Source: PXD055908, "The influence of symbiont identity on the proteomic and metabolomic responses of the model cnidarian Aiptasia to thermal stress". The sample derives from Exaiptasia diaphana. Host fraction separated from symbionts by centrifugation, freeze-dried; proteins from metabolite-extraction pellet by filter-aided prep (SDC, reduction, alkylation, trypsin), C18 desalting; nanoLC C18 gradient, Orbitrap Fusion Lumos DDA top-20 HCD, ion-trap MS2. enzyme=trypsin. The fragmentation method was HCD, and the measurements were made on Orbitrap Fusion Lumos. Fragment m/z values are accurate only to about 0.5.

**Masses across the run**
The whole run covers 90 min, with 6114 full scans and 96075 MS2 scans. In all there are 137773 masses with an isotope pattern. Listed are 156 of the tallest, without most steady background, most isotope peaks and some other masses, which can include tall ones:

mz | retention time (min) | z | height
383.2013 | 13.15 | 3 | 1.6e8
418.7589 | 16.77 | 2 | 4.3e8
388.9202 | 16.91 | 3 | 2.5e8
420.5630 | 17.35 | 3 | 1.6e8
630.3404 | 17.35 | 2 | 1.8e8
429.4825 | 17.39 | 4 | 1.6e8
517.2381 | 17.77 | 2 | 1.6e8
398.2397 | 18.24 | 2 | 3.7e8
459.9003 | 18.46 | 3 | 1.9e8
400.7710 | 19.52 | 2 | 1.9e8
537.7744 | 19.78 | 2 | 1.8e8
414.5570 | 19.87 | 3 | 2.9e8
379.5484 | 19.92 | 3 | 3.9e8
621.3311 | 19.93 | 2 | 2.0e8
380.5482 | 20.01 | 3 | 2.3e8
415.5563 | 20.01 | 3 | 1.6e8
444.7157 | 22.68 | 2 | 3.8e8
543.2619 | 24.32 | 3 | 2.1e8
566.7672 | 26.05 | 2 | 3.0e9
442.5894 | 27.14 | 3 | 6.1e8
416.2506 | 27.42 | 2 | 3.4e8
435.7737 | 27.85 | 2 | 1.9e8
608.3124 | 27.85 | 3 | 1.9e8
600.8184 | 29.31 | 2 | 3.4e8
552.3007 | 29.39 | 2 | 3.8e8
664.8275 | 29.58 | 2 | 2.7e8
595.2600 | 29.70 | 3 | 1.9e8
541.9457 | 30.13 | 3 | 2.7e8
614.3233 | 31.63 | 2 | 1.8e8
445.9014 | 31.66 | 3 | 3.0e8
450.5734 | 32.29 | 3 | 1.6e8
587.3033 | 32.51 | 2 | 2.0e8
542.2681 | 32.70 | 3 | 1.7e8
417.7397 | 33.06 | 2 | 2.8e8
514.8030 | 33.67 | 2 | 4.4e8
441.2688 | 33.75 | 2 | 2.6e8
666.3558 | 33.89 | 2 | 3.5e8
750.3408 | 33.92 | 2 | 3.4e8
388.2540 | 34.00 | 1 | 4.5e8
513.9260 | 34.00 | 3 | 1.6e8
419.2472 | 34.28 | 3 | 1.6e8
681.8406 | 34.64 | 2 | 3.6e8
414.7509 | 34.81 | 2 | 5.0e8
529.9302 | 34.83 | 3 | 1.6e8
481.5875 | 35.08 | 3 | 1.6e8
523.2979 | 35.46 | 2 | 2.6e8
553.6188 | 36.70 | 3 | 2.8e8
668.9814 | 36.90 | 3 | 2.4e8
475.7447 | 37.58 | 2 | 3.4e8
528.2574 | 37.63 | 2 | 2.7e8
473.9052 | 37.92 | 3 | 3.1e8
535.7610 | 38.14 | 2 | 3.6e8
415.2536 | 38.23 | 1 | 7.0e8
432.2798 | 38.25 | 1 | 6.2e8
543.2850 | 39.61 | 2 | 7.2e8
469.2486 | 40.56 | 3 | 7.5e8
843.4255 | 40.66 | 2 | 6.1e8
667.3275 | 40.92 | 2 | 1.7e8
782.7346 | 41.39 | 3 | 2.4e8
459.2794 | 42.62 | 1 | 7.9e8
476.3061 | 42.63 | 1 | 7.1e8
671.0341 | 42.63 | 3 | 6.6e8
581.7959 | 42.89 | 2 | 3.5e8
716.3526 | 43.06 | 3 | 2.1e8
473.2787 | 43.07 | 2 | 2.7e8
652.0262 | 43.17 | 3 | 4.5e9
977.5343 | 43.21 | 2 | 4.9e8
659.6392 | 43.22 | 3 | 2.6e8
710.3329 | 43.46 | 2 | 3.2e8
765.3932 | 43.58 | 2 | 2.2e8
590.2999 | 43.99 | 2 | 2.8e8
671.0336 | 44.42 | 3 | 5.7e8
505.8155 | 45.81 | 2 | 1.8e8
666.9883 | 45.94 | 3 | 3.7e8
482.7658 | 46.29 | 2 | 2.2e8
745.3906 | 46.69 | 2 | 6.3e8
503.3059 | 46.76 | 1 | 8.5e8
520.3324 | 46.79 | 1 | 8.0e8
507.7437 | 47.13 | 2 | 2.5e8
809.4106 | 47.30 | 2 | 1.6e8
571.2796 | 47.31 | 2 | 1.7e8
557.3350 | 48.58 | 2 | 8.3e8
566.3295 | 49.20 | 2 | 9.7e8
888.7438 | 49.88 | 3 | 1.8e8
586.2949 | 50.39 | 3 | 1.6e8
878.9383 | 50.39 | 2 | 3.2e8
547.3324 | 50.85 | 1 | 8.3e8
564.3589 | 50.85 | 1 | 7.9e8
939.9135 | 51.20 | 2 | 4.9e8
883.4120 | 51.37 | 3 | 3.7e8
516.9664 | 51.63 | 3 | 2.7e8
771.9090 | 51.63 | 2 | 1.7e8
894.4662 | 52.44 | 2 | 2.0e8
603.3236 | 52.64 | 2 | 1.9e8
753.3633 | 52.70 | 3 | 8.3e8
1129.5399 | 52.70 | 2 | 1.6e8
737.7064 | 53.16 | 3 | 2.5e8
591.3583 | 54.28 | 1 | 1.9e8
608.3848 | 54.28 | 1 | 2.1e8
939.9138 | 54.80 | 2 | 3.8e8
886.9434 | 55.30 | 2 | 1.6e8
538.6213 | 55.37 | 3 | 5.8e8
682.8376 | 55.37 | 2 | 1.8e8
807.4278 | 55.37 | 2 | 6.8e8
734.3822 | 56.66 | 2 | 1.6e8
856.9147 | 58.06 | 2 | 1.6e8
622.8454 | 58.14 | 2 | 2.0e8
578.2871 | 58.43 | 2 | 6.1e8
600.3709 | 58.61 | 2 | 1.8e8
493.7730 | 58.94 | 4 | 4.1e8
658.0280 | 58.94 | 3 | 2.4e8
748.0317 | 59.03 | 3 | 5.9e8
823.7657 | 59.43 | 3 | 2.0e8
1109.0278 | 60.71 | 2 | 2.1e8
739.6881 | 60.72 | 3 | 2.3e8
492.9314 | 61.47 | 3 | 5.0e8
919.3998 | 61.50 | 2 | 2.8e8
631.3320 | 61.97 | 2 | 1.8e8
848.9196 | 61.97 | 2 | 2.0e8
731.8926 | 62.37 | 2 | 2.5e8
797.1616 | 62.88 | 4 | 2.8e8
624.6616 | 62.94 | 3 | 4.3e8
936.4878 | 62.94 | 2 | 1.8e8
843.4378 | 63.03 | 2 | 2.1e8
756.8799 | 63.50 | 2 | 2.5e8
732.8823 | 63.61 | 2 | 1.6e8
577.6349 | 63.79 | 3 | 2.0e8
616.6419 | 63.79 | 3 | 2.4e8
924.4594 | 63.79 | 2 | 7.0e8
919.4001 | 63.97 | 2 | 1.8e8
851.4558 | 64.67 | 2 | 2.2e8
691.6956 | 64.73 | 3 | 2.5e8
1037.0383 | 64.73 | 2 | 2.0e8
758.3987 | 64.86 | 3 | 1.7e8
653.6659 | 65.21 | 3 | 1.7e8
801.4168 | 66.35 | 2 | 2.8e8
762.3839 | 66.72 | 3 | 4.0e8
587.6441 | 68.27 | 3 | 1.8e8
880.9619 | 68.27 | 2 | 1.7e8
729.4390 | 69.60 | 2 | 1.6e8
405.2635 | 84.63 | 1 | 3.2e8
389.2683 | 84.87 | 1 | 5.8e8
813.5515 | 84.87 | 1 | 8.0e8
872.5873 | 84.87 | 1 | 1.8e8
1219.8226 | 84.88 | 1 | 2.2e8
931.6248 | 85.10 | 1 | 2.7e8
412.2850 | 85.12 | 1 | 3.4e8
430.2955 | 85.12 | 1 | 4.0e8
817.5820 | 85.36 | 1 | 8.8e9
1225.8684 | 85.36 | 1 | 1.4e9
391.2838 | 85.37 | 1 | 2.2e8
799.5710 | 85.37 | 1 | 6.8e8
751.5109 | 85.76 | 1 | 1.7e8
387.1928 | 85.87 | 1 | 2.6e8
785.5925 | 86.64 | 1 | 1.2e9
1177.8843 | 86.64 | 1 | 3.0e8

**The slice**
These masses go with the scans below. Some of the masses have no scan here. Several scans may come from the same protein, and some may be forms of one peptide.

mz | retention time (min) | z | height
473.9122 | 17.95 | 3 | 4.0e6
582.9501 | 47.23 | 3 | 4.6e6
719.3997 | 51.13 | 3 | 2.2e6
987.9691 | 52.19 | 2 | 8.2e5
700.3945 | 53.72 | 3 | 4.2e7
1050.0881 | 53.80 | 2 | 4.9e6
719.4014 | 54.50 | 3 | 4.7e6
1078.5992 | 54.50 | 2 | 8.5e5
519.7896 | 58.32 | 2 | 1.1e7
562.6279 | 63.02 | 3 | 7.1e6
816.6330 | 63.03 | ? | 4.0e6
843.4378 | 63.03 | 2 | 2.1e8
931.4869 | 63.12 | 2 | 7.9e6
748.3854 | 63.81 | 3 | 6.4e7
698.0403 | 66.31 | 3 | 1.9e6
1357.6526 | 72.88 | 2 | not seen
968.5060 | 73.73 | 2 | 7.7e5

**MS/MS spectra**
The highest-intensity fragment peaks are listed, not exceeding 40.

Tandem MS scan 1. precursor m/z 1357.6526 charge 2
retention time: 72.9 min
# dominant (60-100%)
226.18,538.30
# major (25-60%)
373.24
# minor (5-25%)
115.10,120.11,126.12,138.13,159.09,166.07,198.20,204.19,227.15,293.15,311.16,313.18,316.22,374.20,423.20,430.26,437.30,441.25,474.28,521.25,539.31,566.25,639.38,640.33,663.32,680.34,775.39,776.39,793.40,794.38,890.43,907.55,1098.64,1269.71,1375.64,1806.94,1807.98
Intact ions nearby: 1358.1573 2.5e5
Marked peaks:
mz,ion
120.11,F immonium
159.09,W immonium
166.07,y_1
313.18,y_2
423.20,y_3-18
437.30,b_3
441.25,y_3
521.25,y_4-17
538.30,y_4
539.31,y_4 13C
566.25,b_4
639.38,y_5
640.33,y_5 13C
663.32,b_5-17
680.34,b_5
775.39,b_6-18
776.39,b_6-17
793.40,b_6
794.38,b_6 13C
890.43,b_7-17
907.55,b_7
1375.64,b_12
1806.94,y_17
1807.98,y_17 13C
Hits:
* SYWENLNPASGRPYSPALATPQFF picked at isotope +1 - 0.98
Protein: Hcy-binding domain-containing protein (A0A913X600)

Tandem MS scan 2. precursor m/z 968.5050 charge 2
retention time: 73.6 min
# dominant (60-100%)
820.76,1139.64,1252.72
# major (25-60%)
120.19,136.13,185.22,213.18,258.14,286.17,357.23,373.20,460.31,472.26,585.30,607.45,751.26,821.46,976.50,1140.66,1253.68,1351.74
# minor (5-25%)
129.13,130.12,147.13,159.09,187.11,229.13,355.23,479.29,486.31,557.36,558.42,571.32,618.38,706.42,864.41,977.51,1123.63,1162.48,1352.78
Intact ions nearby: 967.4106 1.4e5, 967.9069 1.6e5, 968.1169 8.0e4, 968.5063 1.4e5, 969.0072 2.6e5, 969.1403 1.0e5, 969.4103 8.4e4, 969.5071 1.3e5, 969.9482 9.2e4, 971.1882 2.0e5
Marked peaks:
mz,ion
120.19,F immonium
129.13,y_1-18
147.13,y_1
229.13,b_2
258.14,y_2-18
357.23,b_4
460.31,y_4
486.31,b_5
557.36,a_6
585.30,b_6
607.45,y_5
706.42,y_6
1139.64,y_11
1140.66,y_11 13C
1252.72,y_12
1253.68,y_12 13C
1351.74,y_13
1352.78,y_13 13C
Hits:
* LDAGEVVIGDGGFVFALEK - 0.99
Protein: Hcy-binding domain-containing protein (A0A913X600)

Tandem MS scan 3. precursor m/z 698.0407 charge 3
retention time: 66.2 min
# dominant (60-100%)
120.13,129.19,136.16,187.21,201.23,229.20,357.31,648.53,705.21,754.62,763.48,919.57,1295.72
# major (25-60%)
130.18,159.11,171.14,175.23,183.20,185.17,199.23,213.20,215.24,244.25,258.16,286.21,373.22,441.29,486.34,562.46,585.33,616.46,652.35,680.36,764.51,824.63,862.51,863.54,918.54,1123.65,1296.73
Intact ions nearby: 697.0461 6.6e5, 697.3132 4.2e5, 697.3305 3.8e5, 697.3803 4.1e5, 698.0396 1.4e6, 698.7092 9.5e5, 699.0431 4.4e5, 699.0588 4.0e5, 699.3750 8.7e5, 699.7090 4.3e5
Compared with scan 2, this peptide measures about 156.10 Da heavier. The peaks in common include scan 2's b_2, b_4, b_5 and b_6. Moved by the same mass: that scan's y_4 to 616.46 (y_5 here), y_5 to 763.48 (y_6 here), y_6 to 862.51 (y_7 here), y_11 to 1295.72 (y_12 here).
Marked peaks:
mz,ion
120.13,F immonium
175.23,y_1
201.23,a_2
229.20,b_2
357.31,b_4
486.34,b_5
562.46,y_10^2+
585.33,b_6
616.46,y_5
648.53,y_12^2+
705.21,y_13^2+
754.62,y_14^2+
763.48,y_6
764.51,y_6 13C
862.51,y_7
863.54,y_7 13C
1123.65,y_10
1295.72,y_12
1296.73,y_12 13C
Hits:
* LDAGEVVIGDGGFVFALEKR - 0.99
Protein: Hcy-binding domain-containing protein (A0A913X600)

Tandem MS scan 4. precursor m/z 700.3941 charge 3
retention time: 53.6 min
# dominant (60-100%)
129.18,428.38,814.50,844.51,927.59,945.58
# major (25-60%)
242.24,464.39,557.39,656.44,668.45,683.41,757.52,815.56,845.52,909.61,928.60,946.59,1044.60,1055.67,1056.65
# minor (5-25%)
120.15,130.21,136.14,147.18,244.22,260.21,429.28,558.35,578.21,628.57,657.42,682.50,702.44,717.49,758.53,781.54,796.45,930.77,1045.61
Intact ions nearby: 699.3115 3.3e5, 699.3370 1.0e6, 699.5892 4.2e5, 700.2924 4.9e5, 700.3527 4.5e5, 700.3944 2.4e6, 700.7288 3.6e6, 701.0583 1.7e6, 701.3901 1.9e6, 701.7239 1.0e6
Marked peaks:
mz,ion
242.24,b_2
428.38,y_4
429.28,y_4 13C
464.39,b_9^2+
557.39,y_5
558.35,y_5 13C
578.21,b_11^2+ or y_11-18^2+
628.57,b_12^2+
656.44,y_6
657.42,y_6 13C
683.41,b_7-18
757.52,y_7
758.53,y_7 13C
796.45,b_8-18
814.50,b_8
815.56,b_8 13C
844.51,y_8
845.52,y_8 13C
909.61,b_9-18
927.59,b_9
928.60,b_9 13C
945.58,y_9
946.59,y_9 13C
1044.60,y_10
1045.61,y_10 13C
1055.67,b_10
1056.65,b_10 13C
Hits:
* KIAADTTLLQVTSTVEPVGR - 0.99
Protein: Uncharacterized protein (A0A913XUB9)

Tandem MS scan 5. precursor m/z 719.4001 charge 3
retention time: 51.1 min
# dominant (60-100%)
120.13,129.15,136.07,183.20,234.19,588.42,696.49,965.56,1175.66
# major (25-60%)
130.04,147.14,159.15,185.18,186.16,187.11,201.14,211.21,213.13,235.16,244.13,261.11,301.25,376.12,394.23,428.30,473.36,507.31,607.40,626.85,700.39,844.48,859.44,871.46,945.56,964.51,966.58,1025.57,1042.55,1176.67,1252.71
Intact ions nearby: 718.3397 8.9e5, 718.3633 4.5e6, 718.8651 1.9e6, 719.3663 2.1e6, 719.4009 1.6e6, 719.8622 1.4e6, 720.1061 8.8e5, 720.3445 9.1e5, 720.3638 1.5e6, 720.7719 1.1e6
Marked peaks: none made
Hits: no reliable match

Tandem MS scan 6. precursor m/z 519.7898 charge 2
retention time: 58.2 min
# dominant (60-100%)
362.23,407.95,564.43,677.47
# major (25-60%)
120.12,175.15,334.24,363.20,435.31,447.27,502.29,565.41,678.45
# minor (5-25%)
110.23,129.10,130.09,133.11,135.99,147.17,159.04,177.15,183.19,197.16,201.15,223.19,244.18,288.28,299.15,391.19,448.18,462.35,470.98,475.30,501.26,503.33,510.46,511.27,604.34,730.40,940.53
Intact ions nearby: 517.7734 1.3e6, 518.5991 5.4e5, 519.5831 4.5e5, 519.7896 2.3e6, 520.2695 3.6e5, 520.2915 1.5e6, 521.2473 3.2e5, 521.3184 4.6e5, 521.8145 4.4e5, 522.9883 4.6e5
Marked peaks:
mz,ion
110.23,H immonium
120.12,F immonium
175.15,y_1
197.16,a_2
288.28,y_2
334.24,a_3
362.23,b_3
363.20,b_3 13C
407.95,y_6^2+
435.31,y_3
447.27,a_4
475.30,b_4
564.43,y_4
565.41,y_4 13C
604.34,b_5
677.47,y_5
678.45,y_5 13C
Hits:
* [Gln->pyro-Glu]-QLHIEFLR - 0.99
Protein: Hcy-binding domain-containing protein (A0A913X600)

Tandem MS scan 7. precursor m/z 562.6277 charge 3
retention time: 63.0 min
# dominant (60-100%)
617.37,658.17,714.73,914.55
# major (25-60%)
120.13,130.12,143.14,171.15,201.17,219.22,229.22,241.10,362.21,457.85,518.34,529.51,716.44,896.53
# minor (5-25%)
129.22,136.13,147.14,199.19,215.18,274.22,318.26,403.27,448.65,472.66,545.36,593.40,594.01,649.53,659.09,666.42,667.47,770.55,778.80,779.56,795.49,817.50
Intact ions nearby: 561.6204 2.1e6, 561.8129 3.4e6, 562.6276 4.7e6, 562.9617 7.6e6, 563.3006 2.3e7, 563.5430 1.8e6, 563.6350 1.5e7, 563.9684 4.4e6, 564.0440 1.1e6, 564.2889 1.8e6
Marked peaks:
mz,ion
129.22,y_1-18
130.12,b_1
147.14,y_1
241.10,b_2-18
472.66,y_8^2+
529.51,y_9^2+
593.40,y_10^2+
658.17,y_11^2+
714.73,y_12^2+
778.80,y_13^2+
Hits:
* [Acetyl]-SELEQLRQEAEALK - 0.99
Protein: Uncharacterized protein (A0A913XUB9)

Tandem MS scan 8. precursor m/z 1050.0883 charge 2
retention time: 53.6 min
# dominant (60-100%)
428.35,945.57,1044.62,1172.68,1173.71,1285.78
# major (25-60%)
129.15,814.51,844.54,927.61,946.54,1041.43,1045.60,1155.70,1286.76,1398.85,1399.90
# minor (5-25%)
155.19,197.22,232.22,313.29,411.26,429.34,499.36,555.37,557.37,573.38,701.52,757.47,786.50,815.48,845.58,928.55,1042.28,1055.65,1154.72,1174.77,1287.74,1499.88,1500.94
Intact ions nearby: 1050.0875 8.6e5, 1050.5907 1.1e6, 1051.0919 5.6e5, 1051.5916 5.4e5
Same neutral mass as scan 4, at another charge and at about the same time. The peaks in common include that scan's b_9, b_10, y_4, y_5, y_7, y_8, y_9 and y_10.
Marked peaks:
mz,ion
232.22,y_2
313.29,b_3
411.26,y_4-17
428.35,y_4
429.34,y_4 13C
499.36,b_5
557.37,y_5
701.52,b_7
757.47,y_7
786.50,a_8
814.51,b_8
815.48,b_8 13C
844.54,y_8
845.58,y_8 13C
927.61,b_9
945.57,y_9
946.54,y_9 13C
1041.43,parent-18^2+
1044.62,y_10
1045.60,y_10 13C
1055.65,b_10
1154.72,b_11
1155.70,y_11-17
1172.68,y_11
1173.71,y_11 13C
1285.78,y_12
1286.76,y_12 13C
1398.85,y_13
1399.90,y_13 13C
1499.88,y_14
1500.94,y_14 13C
Hits:
* KIAADTTLLQVTSTVEPVGR - 0.99
Protein: Uncharacterized protein (A0A913XUB9)

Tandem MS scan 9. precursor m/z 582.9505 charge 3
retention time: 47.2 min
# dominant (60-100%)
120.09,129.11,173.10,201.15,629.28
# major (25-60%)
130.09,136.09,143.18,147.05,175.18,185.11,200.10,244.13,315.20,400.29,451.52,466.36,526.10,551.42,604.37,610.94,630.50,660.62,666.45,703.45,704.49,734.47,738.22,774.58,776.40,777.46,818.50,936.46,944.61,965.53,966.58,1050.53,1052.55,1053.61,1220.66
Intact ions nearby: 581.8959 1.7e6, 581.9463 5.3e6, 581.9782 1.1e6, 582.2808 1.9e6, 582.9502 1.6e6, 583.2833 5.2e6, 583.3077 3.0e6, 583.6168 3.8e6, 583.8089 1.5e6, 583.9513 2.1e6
Marked peaks:
mz,ion
120.09,F immonium
129.11,b_2
136.09,Y immonium
175.18,y_1
200.10,b_3
315.20,b_4
400.29,a_5
466.36,y_4
526.10,y_8^2+
610.94,y_10^2+
629.28,y_5
660.62,y_11^2+
774.58,y_13^2+
776.40,y_6
936.46,y_7
1050.53,y_8
1220.66,y_10
Hits:
* AGADIVGINC[Carbamidomethyl]FYGPHR - 0.99
Protein: Hcy-binding domain-containing protein (A0A913X600)

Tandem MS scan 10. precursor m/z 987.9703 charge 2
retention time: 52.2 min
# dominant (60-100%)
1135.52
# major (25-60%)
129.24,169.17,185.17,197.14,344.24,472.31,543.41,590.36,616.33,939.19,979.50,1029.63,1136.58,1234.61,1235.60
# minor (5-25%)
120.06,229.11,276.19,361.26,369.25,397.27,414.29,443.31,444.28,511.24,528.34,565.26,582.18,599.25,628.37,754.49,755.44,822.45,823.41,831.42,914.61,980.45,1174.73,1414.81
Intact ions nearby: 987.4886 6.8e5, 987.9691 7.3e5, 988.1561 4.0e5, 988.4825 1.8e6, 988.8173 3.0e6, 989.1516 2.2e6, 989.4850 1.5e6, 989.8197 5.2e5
Marked peaks:
mz,ion
120.06,F immonium
185.17,b_2
369.25,y_3-17
414.29,a_5
443.31,y_4
590.36,y_5
628.37,b_7
822.45,b_9-18
831.42,y_16^2+
1135.52,y_10
1136.58,y_10 13C
1234.61,y_11
1235.60,y_11 13C
Hits:
* LAEAGADIVGVNC[Carbamidomethyl]DFGPNR - 0.90
Protein: a variant or close relative of Hcy-binding domain-containing protein (A0A913X600)

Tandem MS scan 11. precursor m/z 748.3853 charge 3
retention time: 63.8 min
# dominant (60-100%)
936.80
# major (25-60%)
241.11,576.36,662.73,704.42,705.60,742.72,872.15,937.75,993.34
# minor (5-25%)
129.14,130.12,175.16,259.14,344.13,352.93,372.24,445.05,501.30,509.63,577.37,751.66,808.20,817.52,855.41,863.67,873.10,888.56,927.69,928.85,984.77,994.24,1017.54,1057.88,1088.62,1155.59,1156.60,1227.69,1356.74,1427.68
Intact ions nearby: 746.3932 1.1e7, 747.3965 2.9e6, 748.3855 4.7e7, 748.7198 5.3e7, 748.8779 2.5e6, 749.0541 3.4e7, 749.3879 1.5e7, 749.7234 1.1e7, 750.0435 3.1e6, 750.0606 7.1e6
Against scan 7, the neutral mass is about 557.27 Da heavier. Shifted by that mass, divided by the ion's charge: that scan's y_1 to 704.42 (y_5 here), y_8^2+ to 751.66 (y_12^2+ here), y_9^2+ to 808.20 (y_13^2+ here), y_10^2+ to 872.15 (y_14^2+ here), y_11^2+ to 936.80 (y_15^2+ here).
Marked peaks:
mz,ion
175.16,y_1
241.11,b_2-18
259.14,b_2
344.13,a_3
352.93,y_5^2+
372.24,b_3
445.05,y_7^2+
501.30,b_4
509.63,y_8^2+
576.36,y_4
577.37,y_4 13C
662.73,y_16^3+
704.42,y_5
742.72,parent-18^3+
751.66,y_12^2+
808.20,y_13^2+
817.52,y_6
872.15,y_14^2+
888.56,y_7
927.69,y_15-18^2+
936.80,y_15^2+
993.34,y_16^2+
1017.54,y_8
1057.88,y_17^2+
1088.62,y_9
1155.59,b_9
Hits:
* [Acetyl]-SELEQLRQEAEALKC[Carbamidomethyl]QIR - 0.99
Protein: Uncharacterized protein (A0A913XUB9)

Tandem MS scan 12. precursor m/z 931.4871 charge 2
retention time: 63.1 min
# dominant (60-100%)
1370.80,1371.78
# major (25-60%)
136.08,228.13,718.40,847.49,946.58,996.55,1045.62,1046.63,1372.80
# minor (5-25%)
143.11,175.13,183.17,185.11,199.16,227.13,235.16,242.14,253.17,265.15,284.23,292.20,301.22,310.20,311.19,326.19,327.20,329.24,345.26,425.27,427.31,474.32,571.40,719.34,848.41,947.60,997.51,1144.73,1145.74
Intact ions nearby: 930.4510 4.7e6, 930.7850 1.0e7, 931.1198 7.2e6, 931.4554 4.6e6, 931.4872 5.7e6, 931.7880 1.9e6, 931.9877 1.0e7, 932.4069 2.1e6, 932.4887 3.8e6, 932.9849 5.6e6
Marked peaks:
mz,ion
136.08,Y immonium
175.13,y_1
228.13,b_3
345.26,y_3
474.32,y_4 or b_5-18
571.40,y_5
718.40,b_7 or y_6
847.49,y_7
848.41,y_7 13C
946.58,y_8
947.60,y_8 13C
1045.62,y_9
1046.63,y_9 13C
1144.73,y_10
1145.74,y_10 13C
1370.80,y_12
1371.78,y_12 13C
Hits:
* AGVYTPEVVVEFPEAVR - 0.98
Protein: Hcy-binding domain-containing protein (A0A913X600)

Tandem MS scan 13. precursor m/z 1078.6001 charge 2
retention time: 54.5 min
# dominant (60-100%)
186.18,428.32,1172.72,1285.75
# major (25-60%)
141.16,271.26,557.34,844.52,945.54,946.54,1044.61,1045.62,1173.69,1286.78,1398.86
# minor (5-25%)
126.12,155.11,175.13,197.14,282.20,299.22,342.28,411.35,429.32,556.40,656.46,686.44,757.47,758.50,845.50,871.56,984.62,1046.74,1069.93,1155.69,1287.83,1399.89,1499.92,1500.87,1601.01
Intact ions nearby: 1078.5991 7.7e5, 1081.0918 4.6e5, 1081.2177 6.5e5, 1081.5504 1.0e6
Against scan 8, this peptide measures about 57.02 Da heavier. Shared peaks include scan 8's y_7, y_8, y_9, y_10, y_11, y_12, y_13 and y_14. Moved by the same mass: that scan's b_5 to 556.40, b_7 to 758.50, b_8 to 871.56, b_9 to 984.62.
Marked peaks:
mz,ion
175.13,y_1
186.18,b_1
271.26,a_2
282.20,b_2-17
299.22,b_2
342.28,a_3
411.35,y_4-17
428.32,y_4
429.32,y_4 13C
556.40,b_5
557.34,y_5
656.46,y_6
757.47,y_7
758.50,b_7
844.52,y_8
845.50,y_8 13C
871.56,b_8
945.54,y_9
946.54,y_9 13C
984.62,b_9
1044.61,y_10
1045.62,y_10 13C
1069.93,parent-18^2+
1155.69,y_11-17
1172.72,y_11
1173.69,y_11 13C
1285.75,y_12
1286.78,y_12 13C
1398.86,y_13
1499.92,y_14
1601.01,y_15
Hits:
* [Carbamidomethyl]-KIAADTTLLQVTSTVEPVGR - 0.90
Protein: Uncharacterized protein (A0A913XUB9)

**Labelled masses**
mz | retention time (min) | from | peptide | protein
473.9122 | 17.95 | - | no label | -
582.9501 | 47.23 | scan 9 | AGADIVGINC[Carbamidomethyl]FYGPHR | Hcy-binding domain-containing protein (A0A913X600)
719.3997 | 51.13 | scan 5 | no label | -
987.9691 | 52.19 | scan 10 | LAEAGADIVGVNC[Carbamidomethyl]DFGPNR | a variant or close relative of Hcy-binding domain-containing protein (A0A913X600)
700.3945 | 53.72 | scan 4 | KIAADTTLLQVTSTVEPVGR | Uncharacterized protein (A0A913XUB9)
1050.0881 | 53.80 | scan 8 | KIAADTTLLQVTSTVEPVGR | Uncharacterized protein (A0A913XUB9)
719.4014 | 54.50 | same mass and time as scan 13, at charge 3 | [Carbamidomethyl]-KIAADTTLLQVTSTVEPVGR | Uncharacterized protein (A0A913XUB9)
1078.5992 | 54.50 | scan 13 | [Carbamidomethyl]-KIAADTTLLQVTSTVEPVGR | Uncharacterized protein (A0A913XUB9)
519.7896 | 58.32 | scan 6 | [Gln->pyro-Glu]-QLHIEFLR | Hcy-binding domain-containing protein (A0A913X600)
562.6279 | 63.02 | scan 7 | [Acetyl]-SELEQLRQEAEALK | Uncharacterized protein (A0A913XUB9)
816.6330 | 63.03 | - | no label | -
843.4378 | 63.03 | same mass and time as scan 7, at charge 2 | [Acetyl]-SELEQLRQEAEALK | Uncharacterized protein (A0A913XUB9)
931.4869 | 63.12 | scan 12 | AGVYTPEVVVEFPEAVR | Hcy-binding domain-containing protein (A0A913X600)
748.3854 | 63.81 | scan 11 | [Acetyl]-SELEQLRQEAEALKC[Carbamidomethyl]QIR | Uncharacterized protein (A0A913XUB9)
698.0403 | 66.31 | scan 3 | LDAGEVVIGDGGFVFALEKR | Hcy-binding domain-containing protein (A0A913X600)
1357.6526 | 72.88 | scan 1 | SYWENLNPASGRPYSPALATPQFF picked at isotope +1 | Hcy-binding domain-containing protein (A0A913X600)
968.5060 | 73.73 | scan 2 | LDAGEVVIGDGGFVFALEK | Hcy-binding domain-containing protein (A0A913X600)

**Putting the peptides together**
- Scans 1, 2, 3, 6, 9, 10 and 12: 7 peptides of Hcy-binding domain-containing protein (A0A913X600) or of its close relatives.
- Scans 4, 7, 8, 11 and 13: 3 peptides of Uncharacterized protein (A0A913XUB9). These scans cover residues 2-19 and 23-42 of its 340 residues.